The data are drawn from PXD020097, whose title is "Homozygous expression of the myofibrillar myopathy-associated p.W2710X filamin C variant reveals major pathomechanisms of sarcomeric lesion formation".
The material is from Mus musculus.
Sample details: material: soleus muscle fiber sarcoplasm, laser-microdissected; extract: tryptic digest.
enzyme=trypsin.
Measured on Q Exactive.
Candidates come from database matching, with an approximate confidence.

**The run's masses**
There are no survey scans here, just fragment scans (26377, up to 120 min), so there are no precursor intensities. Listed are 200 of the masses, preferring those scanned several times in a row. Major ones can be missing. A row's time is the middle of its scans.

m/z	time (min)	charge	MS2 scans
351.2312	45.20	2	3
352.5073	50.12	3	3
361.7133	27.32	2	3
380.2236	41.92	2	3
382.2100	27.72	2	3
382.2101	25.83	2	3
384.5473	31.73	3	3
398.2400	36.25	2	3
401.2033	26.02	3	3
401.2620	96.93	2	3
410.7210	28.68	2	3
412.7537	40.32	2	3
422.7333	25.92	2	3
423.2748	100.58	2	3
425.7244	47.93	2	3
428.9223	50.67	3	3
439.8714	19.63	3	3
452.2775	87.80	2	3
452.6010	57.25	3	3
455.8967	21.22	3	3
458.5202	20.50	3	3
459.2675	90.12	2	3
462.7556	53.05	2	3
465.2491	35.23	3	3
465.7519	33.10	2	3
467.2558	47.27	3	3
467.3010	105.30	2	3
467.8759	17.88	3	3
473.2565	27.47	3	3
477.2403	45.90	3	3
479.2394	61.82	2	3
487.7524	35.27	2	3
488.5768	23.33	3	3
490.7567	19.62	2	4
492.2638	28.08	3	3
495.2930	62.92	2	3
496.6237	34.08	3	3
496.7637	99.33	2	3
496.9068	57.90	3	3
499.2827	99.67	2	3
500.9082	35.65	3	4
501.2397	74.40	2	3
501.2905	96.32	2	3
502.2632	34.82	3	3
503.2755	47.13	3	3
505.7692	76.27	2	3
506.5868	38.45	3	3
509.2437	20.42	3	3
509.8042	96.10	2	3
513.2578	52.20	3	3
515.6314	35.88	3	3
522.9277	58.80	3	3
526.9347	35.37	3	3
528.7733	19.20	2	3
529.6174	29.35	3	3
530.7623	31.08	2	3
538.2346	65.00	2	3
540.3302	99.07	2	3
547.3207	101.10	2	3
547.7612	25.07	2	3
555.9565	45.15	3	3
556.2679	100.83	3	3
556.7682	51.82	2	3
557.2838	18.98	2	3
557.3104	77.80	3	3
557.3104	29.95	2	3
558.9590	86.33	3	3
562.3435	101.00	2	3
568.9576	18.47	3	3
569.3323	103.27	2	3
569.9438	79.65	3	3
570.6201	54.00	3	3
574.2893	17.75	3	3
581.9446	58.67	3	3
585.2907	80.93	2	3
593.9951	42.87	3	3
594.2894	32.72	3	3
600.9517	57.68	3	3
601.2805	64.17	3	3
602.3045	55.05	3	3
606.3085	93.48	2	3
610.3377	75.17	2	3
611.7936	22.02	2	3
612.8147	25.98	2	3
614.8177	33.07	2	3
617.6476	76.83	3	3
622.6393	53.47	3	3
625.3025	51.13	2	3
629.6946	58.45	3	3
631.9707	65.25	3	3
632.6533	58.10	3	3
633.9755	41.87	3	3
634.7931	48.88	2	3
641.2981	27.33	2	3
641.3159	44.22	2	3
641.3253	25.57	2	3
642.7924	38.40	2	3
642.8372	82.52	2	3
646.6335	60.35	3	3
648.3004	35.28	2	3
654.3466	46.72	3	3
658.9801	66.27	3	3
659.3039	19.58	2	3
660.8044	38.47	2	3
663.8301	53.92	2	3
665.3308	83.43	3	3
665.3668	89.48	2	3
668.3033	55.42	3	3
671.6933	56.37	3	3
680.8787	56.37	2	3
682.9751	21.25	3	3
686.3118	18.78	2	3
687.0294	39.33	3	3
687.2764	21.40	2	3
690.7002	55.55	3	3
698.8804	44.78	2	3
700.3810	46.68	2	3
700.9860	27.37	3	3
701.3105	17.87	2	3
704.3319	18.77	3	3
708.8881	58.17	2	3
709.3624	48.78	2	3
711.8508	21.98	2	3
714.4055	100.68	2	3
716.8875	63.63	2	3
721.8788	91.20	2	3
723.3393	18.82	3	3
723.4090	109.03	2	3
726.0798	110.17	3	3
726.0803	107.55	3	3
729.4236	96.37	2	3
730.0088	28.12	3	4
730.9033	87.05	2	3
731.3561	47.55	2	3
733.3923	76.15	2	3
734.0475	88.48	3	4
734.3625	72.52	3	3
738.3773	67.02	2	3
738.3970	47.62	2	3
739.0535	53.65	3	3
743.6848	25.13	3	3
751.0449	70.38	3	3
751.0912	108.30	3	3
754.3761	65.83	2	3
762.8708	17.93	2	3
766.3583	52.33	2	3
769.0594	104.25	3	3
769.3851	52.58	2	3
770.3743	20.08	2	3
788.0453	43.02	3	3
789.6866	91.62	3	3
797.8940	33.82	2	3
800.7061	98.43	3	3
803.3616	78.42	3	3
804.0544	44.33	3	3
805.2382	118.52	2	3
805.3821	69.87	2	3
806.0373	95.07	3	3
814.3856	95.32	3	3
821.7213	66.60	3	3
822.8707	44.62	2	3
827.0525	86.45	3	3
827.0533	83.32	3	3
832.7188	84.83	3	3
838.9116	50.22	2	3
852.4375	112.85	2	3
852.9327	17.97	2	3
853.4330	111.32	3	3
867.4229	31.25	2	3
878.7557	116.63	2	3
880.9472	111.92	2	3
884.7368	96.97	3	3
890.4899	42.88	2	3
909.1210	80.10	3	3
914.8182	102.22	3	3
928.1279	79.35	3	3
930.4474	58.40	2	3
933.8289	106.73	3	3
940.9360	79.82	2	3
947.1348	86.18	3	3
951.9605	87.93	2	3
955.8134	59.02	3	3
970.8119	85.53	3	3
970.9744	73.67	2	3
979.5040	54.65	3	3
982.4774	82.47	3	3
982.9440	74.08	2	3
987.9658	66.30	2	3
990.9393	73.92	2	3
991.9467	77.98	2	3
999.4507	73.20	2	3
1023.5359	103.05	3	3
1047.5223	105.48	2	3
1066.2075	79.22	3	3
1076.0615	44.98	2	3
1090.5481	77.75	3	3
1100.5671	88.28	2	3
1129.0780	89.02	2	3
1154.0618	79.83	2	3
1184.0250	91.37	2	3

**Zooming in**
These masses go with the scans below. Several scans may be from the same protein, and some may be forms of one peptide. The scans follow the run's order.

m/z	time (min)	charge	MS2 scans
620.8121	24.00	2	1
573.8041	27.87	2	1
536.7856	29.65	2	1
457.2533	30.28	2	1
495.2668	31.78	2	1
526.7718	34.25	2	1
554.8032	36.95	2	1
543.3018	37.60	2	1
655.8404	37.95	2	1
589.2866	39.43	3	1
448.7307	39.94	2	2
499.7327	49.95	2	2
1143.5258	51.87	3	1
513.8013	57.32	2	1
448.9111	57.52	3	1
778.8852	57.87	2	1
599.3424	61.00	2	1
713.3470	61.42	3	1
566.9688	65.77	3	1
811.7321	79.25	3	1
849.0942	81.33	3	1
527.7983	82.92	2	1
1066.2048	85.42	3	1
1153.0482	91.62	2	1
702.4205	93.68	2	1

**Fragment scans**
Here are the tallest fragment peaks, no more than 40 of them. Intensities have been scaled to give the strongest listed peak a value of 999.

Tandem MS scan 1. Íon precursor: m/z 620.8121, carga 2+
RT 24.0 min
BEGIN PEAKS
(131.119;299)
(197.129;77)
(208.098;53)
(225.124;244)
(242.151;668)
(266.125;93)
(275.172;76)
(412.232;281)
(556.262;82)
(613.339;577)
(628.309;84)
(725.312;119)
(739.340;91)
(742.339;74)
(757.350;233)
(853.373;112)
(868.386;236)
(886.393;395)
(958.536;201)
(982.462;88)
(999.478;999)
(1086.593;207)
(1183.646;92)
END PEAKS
Sequences that fit:
- LQLEETDHQK (0.99)
From: Plectin (Plec, Q9QXS1)
Interpreted peaks: 999.478: y(8) | 242.151: b(2) | 886.393: y(7) | 412.232: y(3) | 225.124: b(2)-NH3 | 868.386: y(7)-H2O | 757.350: y(6) | 266.125: int. HQ | 739.340: y(6)-H2O | 628.309: y(5) | 275.172: y(2)

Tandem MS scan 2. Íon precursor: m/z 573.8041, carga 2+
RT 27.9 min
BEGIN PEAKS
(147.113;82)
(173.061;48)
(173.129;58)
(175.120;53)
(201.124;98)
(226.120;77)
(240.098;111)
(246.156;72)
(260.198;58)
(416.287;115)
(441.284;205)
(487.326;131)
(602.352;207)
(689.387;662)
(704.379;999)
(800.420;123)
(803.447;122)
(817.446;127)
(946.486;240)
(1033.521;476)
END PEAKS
Sequences that fit:
- ISEQSDAK(+27.99)LK (0.90)
From: ATP synthase F(1) complex subunit alpha, mitochondrial (Atp5f1a, Q03265)
Interpreted peaks: 689.387: y(6) | 1033.521: y(9) | 946.486: y(8) | 602.352: y(5) | 487.326: y(4) | 817.446: y(7) | 800.420: y(7)-NH3 | 416.287: y(3) | 201.124: b(2) | 147.113: y(1) | 260.198: y(2) | 173.129: a(2)

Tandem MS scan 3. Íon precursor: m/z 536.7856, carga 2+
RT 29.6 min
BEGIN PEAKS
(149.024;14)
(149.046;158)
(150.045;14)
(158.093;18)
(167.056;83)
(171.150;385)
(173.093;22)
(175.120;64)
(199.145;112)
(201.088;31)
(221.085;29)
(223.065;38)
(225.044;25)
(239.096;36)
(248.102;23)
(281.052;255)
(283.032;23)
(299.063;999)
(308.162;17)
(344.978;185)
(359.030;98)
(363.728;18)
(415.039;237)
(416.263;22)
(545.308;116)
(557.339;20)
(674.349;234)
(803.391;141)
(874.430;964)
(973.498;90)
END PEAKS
Sequences that fit:
- VVAEEEQLR (0.99)
From: Ryanodine receptor 1 (Ryr1, E9PZQ0)
Interpreted peaks: 874.430: y(7) | 171.150: a(2) | 674.349: y(5) | 803.391: y(6) | 545.308: y(4) | 199.145: b(2) | 973.498: y(8) | 175.120: y(1) | 201.088: int. AE | 173.093: int. AE-CO | 416.263: y(3) | 158.093: y(1)-NH3

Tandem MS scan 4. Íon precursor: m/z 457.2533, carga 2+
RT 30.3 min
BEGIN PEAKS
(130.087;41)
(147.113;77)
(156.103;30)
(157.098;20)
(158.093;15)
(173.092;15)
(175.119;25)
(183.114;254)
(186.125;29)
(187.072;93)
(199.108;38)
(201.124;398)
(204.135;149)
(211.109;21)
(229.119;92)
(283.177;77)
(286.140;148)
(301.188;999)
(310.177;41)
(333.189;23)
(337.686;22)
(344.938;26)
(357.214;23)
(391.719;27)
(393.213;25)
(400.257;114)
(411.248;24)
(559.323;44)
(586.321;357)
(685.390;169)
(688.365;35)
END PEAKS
Sequences that fit:
- EVVGEVPGK (0.99)
From: Myomesin-1 (Myom1, Q62234)
Interpreted peaks: 301.188: y(3) | 201.124: a(2) | 586.321: y(6) | 685.390: y(7) | 204.135: y(2) | 286.140: int. VGE | 400.257: y(4) | 187.072: int. GE | 229.119: b(2) | 147.113: y(1) | 283.177: y(3)-H2O | 130.087: y(1)-NH3 | 310.177: b(3)-H2O | 186.125: y(2)-H2O | 211.109: b(2)-H2O | 157.098: int. VG

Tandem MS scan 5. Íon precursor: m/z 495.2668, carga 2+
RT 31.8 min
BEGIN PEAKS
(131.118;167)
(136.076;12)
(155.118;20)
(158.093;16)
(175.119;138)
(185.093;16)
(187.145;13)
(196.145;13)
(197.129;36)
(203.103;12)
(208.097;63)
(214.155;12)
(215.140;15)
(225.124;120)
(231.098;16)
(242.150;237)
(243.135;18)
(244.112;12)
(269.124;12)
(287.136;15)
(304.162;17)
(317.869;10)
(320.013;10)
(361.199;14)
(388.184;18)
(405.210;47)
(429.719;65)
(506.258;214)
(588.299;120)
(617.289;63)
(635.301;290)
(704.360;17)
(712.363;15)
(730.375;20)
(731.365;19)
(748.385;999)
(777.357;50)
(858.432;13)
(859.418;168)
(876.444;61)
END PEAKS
Sequences that fit:
- LQLETTER (0.99)
From: Plectin (Plec, Q9QXS1)
Interpreted peaks: 748.385: y(6) | 635.301: y(5) | 242.150: b(2) | 506.258: y(4) | 859.418: y(7)-NH3 | 175.119: y(1) | 225.124: b(2)-NH3 | 429.719: y(7)-H2O^2+ | 617.289: y(5)-H2O | 876.444: y(7) | 405.210: y(3) | 730.375: y(6)-H2O | 731.365: y(6)-NH3 | 243.135: int. LE | 388.184: y(3)-NH3 | 304.162: y(2) | 185.093: int. TT-H2O | 231.098: int. ET | 158.093: y(1)-NH3 | 215.140: int. LE-CO | 287.136: y(2)-NH3 | 858.432: y(7)-H2O | 214.155: a(2) | 203.103: int. TT

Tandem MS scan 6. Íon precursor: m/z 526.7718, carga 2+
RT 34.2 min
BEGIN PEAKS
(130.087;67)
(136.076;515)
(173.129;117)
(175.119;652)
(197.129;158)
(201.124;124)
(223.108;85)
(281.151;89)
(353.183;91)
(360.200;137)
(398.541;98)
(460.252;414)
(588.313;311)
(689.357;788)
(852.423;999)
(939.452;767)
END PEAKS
Sequences that fit:
- ISYTQAVDR (0.99)
From: Nebulin-related-anchoring protein (Nrap, Q80XB4)
Interpreted peaks: 852.423: y(7) | 689.357: y(6) | 939.452: y(8) | 175.119: y(1) | 136.076: imm Y | 460.252: y(4) | 588.313: y(5) | 201.124: b(2) | 173.129: a(2)

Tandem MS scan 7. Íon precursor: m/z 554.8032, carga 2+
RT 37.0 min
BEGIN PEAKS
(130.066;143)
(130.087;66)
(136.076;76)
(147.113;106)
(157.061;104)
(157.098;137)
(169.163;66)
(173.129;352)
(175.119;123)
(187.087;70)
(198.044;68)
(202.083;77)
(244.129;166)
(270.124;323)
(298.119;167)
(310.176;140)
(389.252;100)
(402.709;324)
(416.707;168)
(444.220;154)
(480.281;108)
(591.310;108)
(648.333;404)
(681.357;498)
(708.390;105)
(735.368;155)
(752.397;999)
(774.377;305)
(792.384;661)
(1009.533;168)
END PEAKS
Sequences that fit:
- VGSLASNVAYK (0.99)
From: Nebulin-related-anchoring protein (Nrap, Q80XB4)
Interpreted peaks: 752.397: y(7) | 681.357: y(6) | 1009.533: y(10) | 244.129: b(3) | 735.368: y(7)-NH3 | 310.176: y(2) | 157.098: b(2) | 480.281: y(4) | 147.113: y(1) | 202.083: int. SN | 136.076: imm Y | 130.087: y(1)-NH3
Looks chimeric with: EWGSGSDTLR [z=2] - 175.119: y(1) | 389.252: y(3) | 591.310: y(5) | 648.333: y(6) | 792.384: y(8)

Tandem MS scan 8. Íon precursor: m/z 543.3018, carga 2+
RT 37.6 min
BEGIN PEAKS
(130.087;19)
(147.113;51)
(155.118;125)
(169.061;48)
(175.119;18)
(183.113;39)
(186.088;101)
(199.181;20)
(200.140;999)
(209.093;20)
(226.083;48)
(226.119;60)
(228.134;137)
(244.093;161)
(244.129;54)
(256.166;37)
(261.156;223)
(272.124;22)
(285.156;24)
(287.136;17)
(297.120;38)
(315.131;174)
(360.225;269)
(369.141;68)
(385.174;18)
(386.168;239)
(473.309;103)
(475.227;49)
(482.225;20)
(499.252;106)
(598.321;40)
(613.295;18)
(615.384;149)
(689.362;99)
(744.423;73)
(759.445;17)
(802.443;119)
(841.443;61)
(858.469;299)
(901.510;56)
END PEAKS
Sequences that fit:
- (+57.02)-GLNEAAIVNK (0.65)
From: Myomesin-1 (Myom1, Q62234), if the peptide is right
Interpreted peaks: 200.140: a(2) | 858.469: y(8) | 360.225: y(3) | 386.168: int. NEAA | 261.156: y(2) | 315.131: int. NEA | 244.093: int. NE | 615.384: y(6) | 228.134: b(2) | 473.309: y(4) | 744.423: y(7) | 841.443: y(8)-NH3 | 244.129: y(2)-NH3 | 147.113: y(1) | 226.083: int. NE-H2O | 297.120: int. NEA-H2O | 256.166: int. AAI | 272.124: int. EAA | 130.087: y(1)-NH3 | 613.295: b(6)

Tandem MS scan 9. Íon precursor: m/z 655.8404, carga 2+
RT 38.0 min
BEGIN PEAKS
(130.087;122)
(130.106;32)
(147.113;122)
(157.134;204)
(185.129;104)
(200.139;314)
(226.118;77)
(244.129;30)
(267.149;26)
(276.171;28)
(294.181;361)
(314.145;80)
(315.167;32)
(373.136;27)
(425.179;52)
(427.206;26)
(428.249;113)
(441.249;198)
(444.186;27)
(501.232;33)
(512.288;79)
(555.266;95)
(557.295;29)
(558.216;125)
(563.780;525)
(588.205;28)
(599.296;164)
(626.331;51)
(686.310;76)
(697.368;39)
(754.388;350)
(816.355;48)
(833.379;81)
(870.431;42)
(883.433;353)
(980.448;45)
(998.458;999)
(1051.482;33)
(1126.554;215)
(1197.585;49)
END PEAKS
Sequences that fit:
- IAKDEGANAFFK (0.99)
From: ADP/ATP translocase 1 (Slc25a4, P48962)
Interpreted peaks: 998.458: y(9) | 563.780: y(10)^2+ | 294.181: y(2) | 883.433: y(8) | 754.388: y(7) | 200.139: int. AK | 1126.554: y(10) | 157.134: a(2) | 441.249: y(3) | 599.296: y(11)^2+ | 130.087: y(1)-NH3 | 147.113: y(1) | 428.249: b(4) | 185.129: b(2) | 555.266: y(10)-NH3^2+ | 314.145: int. GANA | 512.288: y(4) | 626.331: y(5) | 1197.585: y(11) | 980.448: y(9)-H2O | 870.431: b(9) | 697.368: y(6) | 315.167: int. AKD | 244.129: int. KD | 557.295: b(5) | 276.171: y(2)-H2O | 373.136: int. DEGA | 427.206: b(9)-NH3^2+

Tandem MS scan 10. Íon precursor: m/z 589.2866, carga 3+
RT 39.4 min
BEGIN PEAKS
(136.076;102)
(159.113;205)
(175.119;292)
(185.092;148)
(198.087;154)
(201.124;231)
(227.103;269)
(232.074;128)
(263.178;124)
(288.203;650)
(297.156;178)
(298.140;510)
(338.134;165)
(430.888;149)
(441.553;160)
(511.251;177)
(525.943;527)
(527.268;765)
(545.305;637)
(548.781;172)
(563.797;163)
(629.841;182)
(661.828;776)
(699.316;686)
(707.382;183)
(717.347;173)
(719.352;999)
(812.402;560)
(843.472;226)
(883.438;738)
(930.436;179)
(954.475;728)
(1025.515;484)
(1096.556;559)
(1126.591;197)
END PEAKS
Sequences that fit:
- GASVEPEAAAALGDHQSR (0.99)
From: Nebulin-related-anchoring protein (Nrap, Q80XB4)
Interpreted peaks: 661.828: y(13)^2+ | 527.268: y(4) | 883.438: y(8) | 954.475: y(9) | 699.316: y(6) | 812.402: y(7) | 1096.556: y(11) | 298.140: int. PEA | 1025.515: y(10) | 175.119: y(1) | 227.103: int. EP | 297.156: b(4)-H2O | 511.251: int. PEAAAA | 717.347: y(14)-H2O^2+ | 548.781: y(11)^2+ | 198.087: b(3)-H2O

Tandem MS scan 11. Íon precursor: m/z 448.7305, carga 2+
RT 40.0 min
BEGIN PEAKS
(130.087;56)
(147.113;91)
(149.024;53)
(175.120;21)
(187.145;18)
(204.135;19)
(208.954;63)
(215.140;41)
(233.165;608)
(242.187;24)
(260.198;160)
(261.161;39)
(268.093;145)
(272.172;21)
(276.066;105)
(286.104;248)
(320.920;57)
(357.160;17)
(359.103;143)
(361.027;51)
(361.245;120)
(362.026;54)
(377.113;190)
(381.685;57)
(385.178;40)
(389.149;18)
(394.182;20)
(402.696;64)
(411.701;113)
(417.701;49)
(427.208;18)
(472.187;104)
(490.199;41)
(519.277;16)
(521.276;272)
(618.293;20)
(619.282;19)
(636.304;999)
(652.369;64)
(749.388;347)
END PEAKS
Sequences that fit:
- FIDC(+57.02)TLK (0.99)
From: Kelch-like protein 41 (Klhl41, A2AUC9)
Interpreted peaks: 636.304: y(5) | 233.165: a(2) | 749.388: y(6) | 521.276: y(4) | 377.113: int. DC(+57.02)T | 260.198: y(2) | 359.103: int. DC(+57.02)T-H2O | 361.245: y(3) | 276.066: int. DC(+57.02) | 147.113: y(1) | 130.087: y(1)-NH3 | 215.140: int. TL | 490.199: int. IDC(+57.02)T | 261.161: b(2) | 242.187: y(2)-H2O | 618.293: y(5)-H2O | 619.282: y(5)-NH3 | 187.145: int. TL-CO | 389.149: int. IDC(+57.02)

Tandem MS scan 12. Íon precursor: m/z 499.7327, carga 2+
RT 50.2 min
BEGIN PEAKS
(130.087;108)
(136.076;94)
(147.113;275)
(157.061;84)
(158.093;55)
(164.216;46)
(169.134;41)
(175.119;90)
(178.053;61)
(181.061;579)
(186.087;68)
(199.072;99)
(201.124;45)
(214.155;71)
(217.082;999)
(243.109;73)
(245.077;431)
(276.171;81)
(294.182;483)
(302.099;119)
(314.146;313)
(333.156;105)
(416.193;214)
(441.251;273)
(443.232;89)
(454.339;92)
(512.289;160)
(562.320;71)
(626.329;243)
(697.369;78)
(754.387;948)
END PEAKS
Compared with scan 9, the neutral mass is about 312.22 Da lighter. The peaks in common include that scan's y(1), y(2), y(3), y(4), y(5), y(6) and y(7). Moved by the same mass: scan 9's b(5) to 245.077 (b(2) here).
Sequences that fit:
- DEGANAFFK (0.99)
From: ADP/ATP translocase 1 (Slc25a4, P48962)
Interpreted peaks: 217.082: a(2) | 754.387: y(7) | 294.182: y(2) | 245.077: b(2) | 314.146: int. GANA | 147.113: y(1) | 441.251: y(3) | 626.329: y(5) | 512.289: y(4) | 302.099: b(3) | 130.087: y(1)-NH3 | 333.156: int. NAF | 276.171: y(2)-H2O | 697.369: y(6) | 243.109: int. GAN | 186.087: int. AN | 158.093: int. AN-CO

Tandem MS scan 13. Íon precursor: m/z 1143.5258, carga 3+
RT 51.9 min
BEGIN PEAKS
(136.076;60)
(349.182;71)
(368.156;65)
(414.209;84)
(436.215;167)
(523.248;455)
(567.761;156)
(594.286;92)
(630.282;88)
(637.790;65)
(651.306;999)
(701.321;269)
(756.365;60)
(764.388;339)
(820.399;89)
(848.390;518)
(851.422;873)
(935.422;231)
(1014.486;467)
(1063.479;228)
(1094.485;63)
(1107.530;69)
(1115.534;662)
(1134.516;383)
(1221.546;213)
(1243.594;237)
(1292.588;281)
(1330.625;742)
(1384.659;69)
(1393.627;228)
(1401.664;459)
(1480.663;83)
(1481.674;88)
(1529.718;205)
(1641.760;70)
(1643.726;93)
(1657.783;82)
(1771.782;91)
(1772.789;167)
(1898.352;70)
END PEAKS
Sequences that fit:
- RQESEAFSQASATSYQQQASQTYSLGASSSSR (0.99)
From: Myomesin-1 (Myom1, Q62234)
Interpreted peaks: 651.306: y(7) | 851.422: y(9) | 1330.625: y(13) | 1115.534: y(11) | 848.390: b(7) | 1014.486: y(10) | 1401.664: y(14) | 523.248: y(5) | 1134.516: b(10) | 764.388: y(8) | 1292.588: b(12) | 701.321: b(6) | 1243.594: y(12) | 935.422: b(8) | 1063.479: b(9) | 1393.627: b(13) | 1221.546: b(11) | 1529.718: y(15) | 1772.789: b(16) isotope | 436.215: y(4) | 567.761: b(10)^2+ | 1643.726: b(15) | 594.286: y(6) | 1771.782: b(16) | 820.399: a(7) | 1481.674: b(14) isotope | 630.282: b(5) | 414.209: b(3) | 1480.663: b(14) | 1657.783: y(16) | 349.182: y(3) | 637.790: b(12)-H2O^2+ | 756.365: y(15)-H2O^2+ | 136.076: imm Y

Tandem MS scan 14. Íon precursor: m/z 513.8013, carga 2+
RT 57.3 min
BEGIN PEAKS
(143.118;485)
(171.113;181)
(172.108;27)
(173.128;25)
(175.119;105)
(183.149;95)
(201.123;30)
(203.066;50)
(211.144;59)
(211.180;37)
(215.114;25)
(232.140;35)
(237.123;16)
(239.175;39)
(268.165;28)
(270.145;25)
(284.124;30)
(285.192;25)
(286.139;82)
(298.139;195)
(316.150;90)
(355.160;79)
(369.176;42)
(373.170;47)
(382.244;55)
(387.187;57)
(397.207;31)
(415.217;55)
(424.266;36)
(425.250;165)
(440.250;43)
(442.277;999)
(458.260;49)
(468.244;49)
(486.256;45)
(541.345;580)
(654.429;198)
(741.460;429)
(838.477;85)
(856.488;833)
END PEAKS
Sequences that fit:
- AVDSLVPIGR (0.99)
From: ATP synthase F(1) complex subunit alpha, mitochondrial (Atp5f1a, Q03265)
Interpreted peaks: 442.277: y(4) | 856.488: y(8) | 541.345: y(5) | 143.118: a(2) | 741.460: y(7) | 654.429: y(6) | 298.139: int. DSL-H2O | 171.113: b(2) | 425.250: y(4)-NH3 | 175.119: y(1) | 183.149: int. PI-CO | 316.150: int. DSL | 838.477: y(8)-H2O | 286.139: b(3) | 355.160: b(4)-H2O | 211.144: int. PI | 415.217: int. VDSL | 203.066: int. DS | 468.244: b(5)-H2O | 458.260: a(5) | 373.170: b(4) | 486.256: b(5) | 424.266: y(4)-H2O | 232.140: y(2) | 201.123: int. SL | 268.165: int. PIG | 173.128: int. SL-CO | 215.114: y(2)-NH3

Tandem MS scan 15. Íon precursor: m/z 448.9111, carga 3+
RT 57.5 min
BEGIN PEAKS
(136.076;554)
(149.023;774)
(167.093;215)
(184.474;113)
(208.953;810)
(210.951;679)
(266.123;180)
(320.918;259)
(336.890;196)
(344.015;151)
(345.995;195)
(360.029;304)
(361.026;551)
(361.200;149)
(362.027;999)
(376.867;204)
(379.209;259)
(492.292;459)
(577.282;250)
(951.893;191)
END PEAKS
Sequences that fit:
- (+57.02)-HALIIYDDLSK (0.20)
- H(+57.02)ALIIYDDLSK (0.15)
From: ATP synthase F(1) complex subunit alpha, mitochondrial (Atp5f1a, Q03265), if the peptide is right
Interpreted peaks (first sequence): 136.076: imm Y | 492.292: b(4) | 379.209: b(3) | 577.282: y(5) | 167.093: a(1) | 266.123: b(2) | 361.200: b(3)-H2O

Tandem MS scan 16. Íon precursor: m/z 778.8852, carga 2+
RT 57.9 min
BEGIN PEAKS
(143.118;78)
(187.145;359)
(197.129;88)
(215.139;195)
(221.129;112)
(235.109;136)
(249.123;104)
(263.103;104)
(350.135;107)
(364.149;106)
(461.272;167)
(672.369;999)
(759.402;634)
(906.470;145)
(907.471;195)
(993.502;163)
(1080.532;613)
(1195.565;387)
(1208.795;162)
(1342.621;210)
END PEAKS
Sequences that fit:
- LTFDSSFSPNTGK(+27.99)K (0.80)
- LTFDSSFSPNTGKK(+27.99) (0.05)
From: Non-selective voltage-gated ion channel VDAC1 (Vdac1, Q60932)
Interpreted peaks (first sequence): 672.369: y(6) | 759.402: y(7) | 1080.532: y(10) | 1195.565: y(11) | 187.145: a(2) | 1342.621: y(12) | 215.139: b(2) | 461.272: y(4) | 993.502: y(9) | 906.470: y(8) | 235.109: int. SF | 221.129: int. TF-CO | 350.135: int. FDS | 364.149: int. TFD | 263.103: int. FD | 249.123: int. TF | 197.129: b(2)-H2O

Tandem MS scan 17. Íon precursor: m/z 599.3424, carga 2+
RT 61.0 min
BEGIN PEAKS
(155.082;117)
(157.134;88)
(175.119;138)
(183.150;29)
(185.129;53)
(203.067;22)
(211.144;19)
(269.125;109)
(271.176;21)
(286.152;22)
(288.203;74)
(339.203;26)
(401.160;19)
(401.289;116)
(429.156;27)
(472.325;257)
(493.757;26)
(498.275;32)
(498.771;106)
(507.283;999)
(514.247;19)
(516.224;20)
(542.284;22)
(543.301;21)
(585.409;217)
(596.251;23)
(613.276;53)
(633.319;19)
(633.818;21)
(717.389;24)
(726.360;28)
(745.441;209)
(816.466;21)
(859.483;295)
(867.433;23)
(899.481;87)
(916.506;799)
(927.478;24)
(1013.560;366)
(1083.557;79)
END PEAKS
Sequences that fit:
- LAPGNC(+57.02)LAILR (0.99)
From: Kelch-like protein 41 (Klhl41, A2AUC9)
Interpreted peaks: 507.283: y(9)^2+ | 916.506: y(8) | 1013.560: y(9) | 859.483: y(7) | 472.325: y(4) | 585.409: y(5) | 745.441: y(6) | 175.119: y(1) | 155.082: int. PG | 401.289: y(3) | 269.125: int. PGN | 498.771: y(9)-NH3^2+ | 157.134: a(2) | 899.481: y(8)-NH3 | 288.203: y(2) | 613.276: b(6) | 185.129: b(2) | 726.360: b(7) | 429.156: int. PGNC(+57.02) | 339.203: b(4) | 596.251: b(6)-NH3 | 271.176: y(2)-NH3

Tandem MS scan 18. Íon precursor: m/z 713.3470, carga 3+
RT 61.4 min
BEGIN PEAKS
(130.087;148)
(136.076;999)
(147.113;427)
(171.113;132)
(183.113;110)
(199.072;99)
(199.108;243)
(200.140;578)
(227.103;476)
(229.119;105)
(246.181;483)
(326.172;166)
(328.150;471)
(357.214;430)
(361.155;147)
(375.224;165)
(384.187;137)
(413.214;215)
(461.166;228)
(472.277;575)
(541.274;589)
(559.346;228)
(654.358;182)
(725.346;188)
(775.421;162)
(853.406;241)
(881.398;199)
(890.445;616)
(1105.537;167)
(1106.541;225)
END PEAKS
Sequences that fit:
- (+57.02)-AVNAAGLSEYSQDSEAIEVK (0.40)
From: Myomesin-1 (Myom1, Q62234), if the peptide is right
Interpreted peaks: 136.076: imm Y | 890.445: y(8) | 541.274: b(6) | 200.140: a(2) | 246.181: y(2) | 357.214: y(3)-H2O | 147.113: y(1) | 853.406: b(9)-NH3 | 559.346: y(5) | 1106.541: y(10) isotope | 413.214: b(4) | 654.358: b(7) | 1105.537: y(10) | 375.224: y(3) | 775.421: y(7) | 130.087: y(1)-NH3 | 171.113: int. GL | 229.119: int. EV

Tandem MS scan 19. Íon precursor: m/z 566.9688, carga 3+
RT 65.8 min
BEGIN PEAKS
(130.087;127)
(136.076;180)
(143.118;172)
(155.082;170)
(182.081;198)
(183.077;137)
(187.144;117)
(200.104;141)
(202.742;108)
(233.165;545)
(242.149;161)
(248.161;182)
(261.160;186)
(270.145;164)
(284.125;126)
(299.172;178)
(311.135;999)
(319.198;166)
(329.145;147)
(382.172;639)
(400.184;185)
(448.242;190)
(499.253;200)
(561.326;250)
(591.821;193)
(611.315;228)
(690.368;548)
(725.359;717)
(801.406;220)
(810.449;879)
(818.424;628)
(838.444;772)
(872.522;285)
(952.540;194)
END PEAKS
Sequences that fit:
- EAQAVPATLQELEATK (0.99)
From: Plectin (Plec, Q9QXS1)
Interpreted peaks: 311.135: b(3)-H2O | 382.172: b(4)-H2O | 818.424: y(7) | 690.368: y(6) | 561.326: y(5) | 801.406: y(7)-NH3 | 499.253: b(5) | 591.821: y(11)-H2O^2+ | 448.242: y(4) | 400.184: b(4) | 248.161: y(2) | 299.172: int. QAV | 319.198: y(3) | 270.145: int. PAT | 242.149: int. LQ | 329.145: b(3) | 200.104: int. AQ | 183.077: b(2)-H2O | 130.087: y(1)-NH3

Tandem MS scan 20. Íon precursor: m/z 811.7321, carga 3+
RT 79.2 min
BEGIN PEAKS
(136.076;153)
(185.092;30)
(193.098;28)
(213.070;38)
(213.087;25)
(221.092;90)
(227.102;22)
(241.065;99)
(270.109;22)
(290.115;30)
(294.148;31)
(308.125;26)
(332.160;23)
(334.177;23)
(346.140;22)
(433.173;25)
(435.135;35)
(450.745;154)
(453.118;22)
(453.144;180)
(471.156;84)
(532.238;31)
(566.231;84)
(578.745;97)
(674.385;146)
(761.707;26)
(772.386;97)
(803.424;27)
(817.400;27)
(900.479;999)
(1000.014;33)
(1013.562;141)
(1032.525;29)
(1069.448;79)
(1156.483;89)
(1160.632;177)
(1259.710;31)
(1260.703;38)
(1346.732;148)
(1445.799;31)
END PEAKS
Sequences that fit:
- YGSETSDFTVSVFIPEEELRK (0.99)
From: Myomesin-1 (Myom1, Q62234)
Interpreted peaks: 900.479: y(7) | 1160.632: y(9) | 450.745: y(7)^2+ | 136.076: imm Y | 1346.732: y(11) | 674.385: y(5) | 1013.562: y(8) | 221.092: b(2) | 1156.483: b(11)-H2O | 1069.448: b(10)-H2O | 1260.703: y(10) isotope | 1445.799: y(12) | 1259.710: y(10) | 290.115: b(3)-H2O | 193.098: a(2) | 803.424: y(6) | 308.125: b(3) | 334.177: int. SVF | 227.102: int. PE

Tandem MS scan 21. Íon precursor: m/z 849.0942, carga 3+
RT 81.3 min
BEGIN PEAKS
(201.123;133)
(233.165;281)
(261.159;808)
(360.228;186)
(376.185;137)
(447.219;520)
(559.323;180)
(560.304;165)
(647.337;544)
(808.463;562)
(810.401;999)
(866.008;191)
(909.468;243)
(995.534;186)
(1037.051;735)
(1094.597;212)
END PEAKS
Sequences that fit:
- IFVAAGVTDTGLTSSSEVYSIADNK (0.90)
From: Kelch-like protein 40 (Klhl40, Q9D783)
Interpreted peaks: 810.401: y(7) | 261.159: b(2) | 647.337: y(6) | 447.219: y(4) | 233.165: a(2) | 909.468: y(8) | 360.228: b(3) | 559.323: b(6) | 560.304: y(5) | 376.185: y(3) | 201.123: int. VT

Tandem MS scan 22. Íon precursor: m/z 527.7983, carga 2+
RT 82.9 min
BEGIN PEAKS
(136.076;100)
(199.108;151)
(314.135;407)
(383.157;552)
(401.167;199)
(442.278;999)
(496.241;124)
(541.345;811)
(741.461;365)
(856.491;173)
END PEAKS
Against scan 14, this peptide measures about 27.99 Da heavier. Recurring here: that scan's y(4), y(5), y(7) and y(8). Shifted by that mass: scan 14's b(2) to 199.108, b(3) to 314.135, b(4) to 401.167.
Sequences that fit:
- (+27.99)-AVDSLVPIGR (0.90)
From: ATP synthase F(1) complex subunit alpha, mitochondrial (Atp5f1a, Q03265)
Interpreted peaks: 442.278: y(4) | 541.345: y(5) | 383.157: b(4)-H2O | 314.135: b(3) | 741.461: y(7) | 401.167: b(4) | 856.491: y(8) | 199.108: b(2) | 496.241: b(5)-H2O

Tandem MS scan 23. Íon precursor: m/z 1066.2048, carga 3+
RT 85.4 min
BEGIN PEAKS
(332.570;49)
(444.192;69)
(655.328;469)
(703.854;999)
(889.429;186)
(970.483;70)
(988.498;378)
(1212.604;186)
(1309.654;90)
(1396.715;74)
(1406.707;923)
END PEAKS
Sequences that fit:
- VLSGSSSEAAVPSVC(+57.02)FLVPPPNQEAQEAVAR (0.60)
From: Plectin (Plec, Q9QXS1), if the peptide is right
Interpreted peaks: 703.854: y(13)^2+ | 1406.707: y(13) | 655.328: y(12)^2+ | 988.498: b(11) | 889.429: b(10) | 1212.604: y(11) | 1309.654: y(12) | 970.483: b(11)-H2O | 444.192: int. PSVC(+57.02)

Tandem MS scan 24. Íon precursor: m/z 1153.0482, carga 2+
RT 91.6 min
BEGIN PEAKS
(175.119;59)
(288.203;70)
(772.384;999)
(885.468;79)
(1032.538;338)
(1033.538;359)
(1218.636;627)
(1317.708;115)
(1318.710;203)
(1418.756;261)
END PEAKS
Compared with scan 20, the neutral mass is about 128.09 Da lighter. Shifted by that mass: scan 20's y(7) to 772.384 (y(6) here), y(8) to 885.468 (y(7) here), y(9) to 1032.538 (y(8) here), y(11) to 1218.636 (y(10) here), y(12) to 1317.708 (y(11) here).
Sequences that fit:
- YGSETSDFTVSVFIPEEELR (0.90)
From: Myomesin-1 (Myom1, Q62234)
Interpreted peaks: 772.384: y(6) | 1218.636: y(10) | 1033.538: y(8) isotope | 1032.538: y(8) | 1418.756: y(12) | 1317.708: y(11) | 885.468: y(7) | 288.203: y(2) | 175.119: y(1)

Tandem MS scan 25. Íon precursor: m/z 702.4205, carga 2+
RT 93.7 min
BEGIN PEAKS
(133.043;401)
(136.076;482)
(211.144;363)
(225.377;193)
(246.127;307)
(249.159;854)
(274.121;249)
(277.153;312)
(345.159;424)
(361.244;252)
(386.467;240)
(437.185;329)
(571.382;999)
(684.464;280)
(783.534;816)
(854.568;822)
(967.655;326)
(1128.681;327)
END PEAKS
Sequences that fit:
- YLC(+57.02)LAVLPLITK (0.99)
From: Ryanodine receptor 1 (Ryr1, E9PZQ0)
Interpreted peaks: 571.382: y(5) | 249.159: a(2) | 854.568: y(8) | 783.534: y(7) | 136.076: imm Y | 345.159: int. C(+57.02)LA | 133.043: imm C(cam) | 211.144: int. LP | 437.185: b(3) | 967.655: y(9) | 277.153: b(2) | 246.127: int. LC(+57.02)-CO | 684.464: y(6) | 361.244: y(3) | 274.121: int. LC(+57.02)

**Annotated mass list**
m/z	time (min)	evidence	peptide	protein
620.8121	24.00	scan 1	LQLEETDHQK	Plec
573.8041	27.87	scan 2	ISEQSDAK(+27.99)LK	Atp5f1a
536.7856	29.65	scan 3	VVAEEEQLR	Ryr1
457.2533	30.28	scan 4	EVVGEVPGK	Myom1
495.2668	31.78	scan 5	LQLETTER	Plec
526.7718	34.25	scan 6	ISYTQAVDR	Nrap
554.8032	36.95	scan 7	VGSLASNVAYK	Nrap
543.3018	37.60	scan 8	(+57.02)-GLNEAAIVNK (uncertain)	Myom1, if the peptide is right
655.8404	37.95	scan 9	IAKDEGANAFFK	Slc25a4
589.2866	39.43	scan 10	GASVEPEAAAALGDHQSR	Nrap
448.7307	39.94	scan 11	FIDC(+57.02)TLK	Klhl41
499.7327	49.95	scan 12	DEGANAFFK	Slc25a4
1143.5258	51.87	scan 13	RQESEAFSQASATSYQQQASQTYSLGASSSSR	Myom1
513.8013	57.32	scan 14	AVDSLVPIGR	Atp5f1a
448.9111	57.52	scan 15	(+57.02)-HALIIYDDLSK (only a guess)	Atp5f1a, if the peptide is right
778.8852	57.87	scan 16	LTFDSSFSPNTGK(+27.99)K (site uncertain)	Vdac1
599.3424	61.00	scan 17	LAPGNC(+57.02)LAILR	Klhl41
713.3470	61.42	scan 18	(+57.02)-AVNAAGLSEYSQDSEAIEVK (only a guess)	Myom1, if the peptide is right
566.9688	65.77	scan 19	EAQAVPATLQELEATK	Plec
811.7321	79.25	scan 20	YGSETSDFTVSVFIPEEELRK	Myom1
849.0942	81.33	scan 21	IFVAAGVTDTGLTSSSEVYSIADNK	Klhl40
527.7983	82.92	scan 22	(+27.99)-AVDSLVPIGR	Atp5f1a
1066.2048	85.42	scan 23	VLSGSSSEAAVPSVC(+57.02)FLVPPPNQEAQEAVAR (uncertain)	Plec, if the peptide is right
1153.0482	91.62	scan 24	YGSETSDFTVSVFIPEEELR	Myom1
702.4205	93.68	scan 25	YLC(+57.02)LAVLPLITK	Ryr1

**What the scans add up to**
- Scans 1, 5 and 19: 3 peptides of Plectin (Plec, Q9QXS1). These scans cover residues 1259-1274, 1604-1611 and 2338-2347 of its 4691 residues. Scan 23 may belong here too.
- Scans 2, 14 and 22: 2 peptides of ATP synthase F(1) complex subunit alpha, mitochondrial (Atp5f1a, Q03265). These scans cover residues 195-204 and 532-541 of its 553 residues. Scan 15 may belong here too.
- Scans 3 and 25: 2 peptides of Ryanodine receptor 1 (Ryr1, E9PZQ0). These scans cover residues 2554-2565 and 3373-3381 of its 5035 residues.
- Scans 4, 13, 20 and 24: 4 peptides of Myomesin-1 (Myom1, Q62234). These scans cover residues 55-86, 956-964 and 1634-1654 of its 1667 residues. Scans 8 and 18 may belong here too.
- Scans 6, 7 and 10: 3 peptides of Nebulin-related-anchoring protein (Nrap, Q80XB4). These scans cover residues 432-442, 981-989 and 1691-1708 of its 1728 residues.
- Scans 9 and 12: 2 peptides of ADP/ATP translocase 1 (Slc25a4, P48962). These scans cover residues 261-272 of its 298 residues.
- Scans 11 and 17: 2 peptides of Kelch-like protein 41 (Klhl41, A2AUC9). These scans cover residues 32-38 and 130-140 of its 606 residues.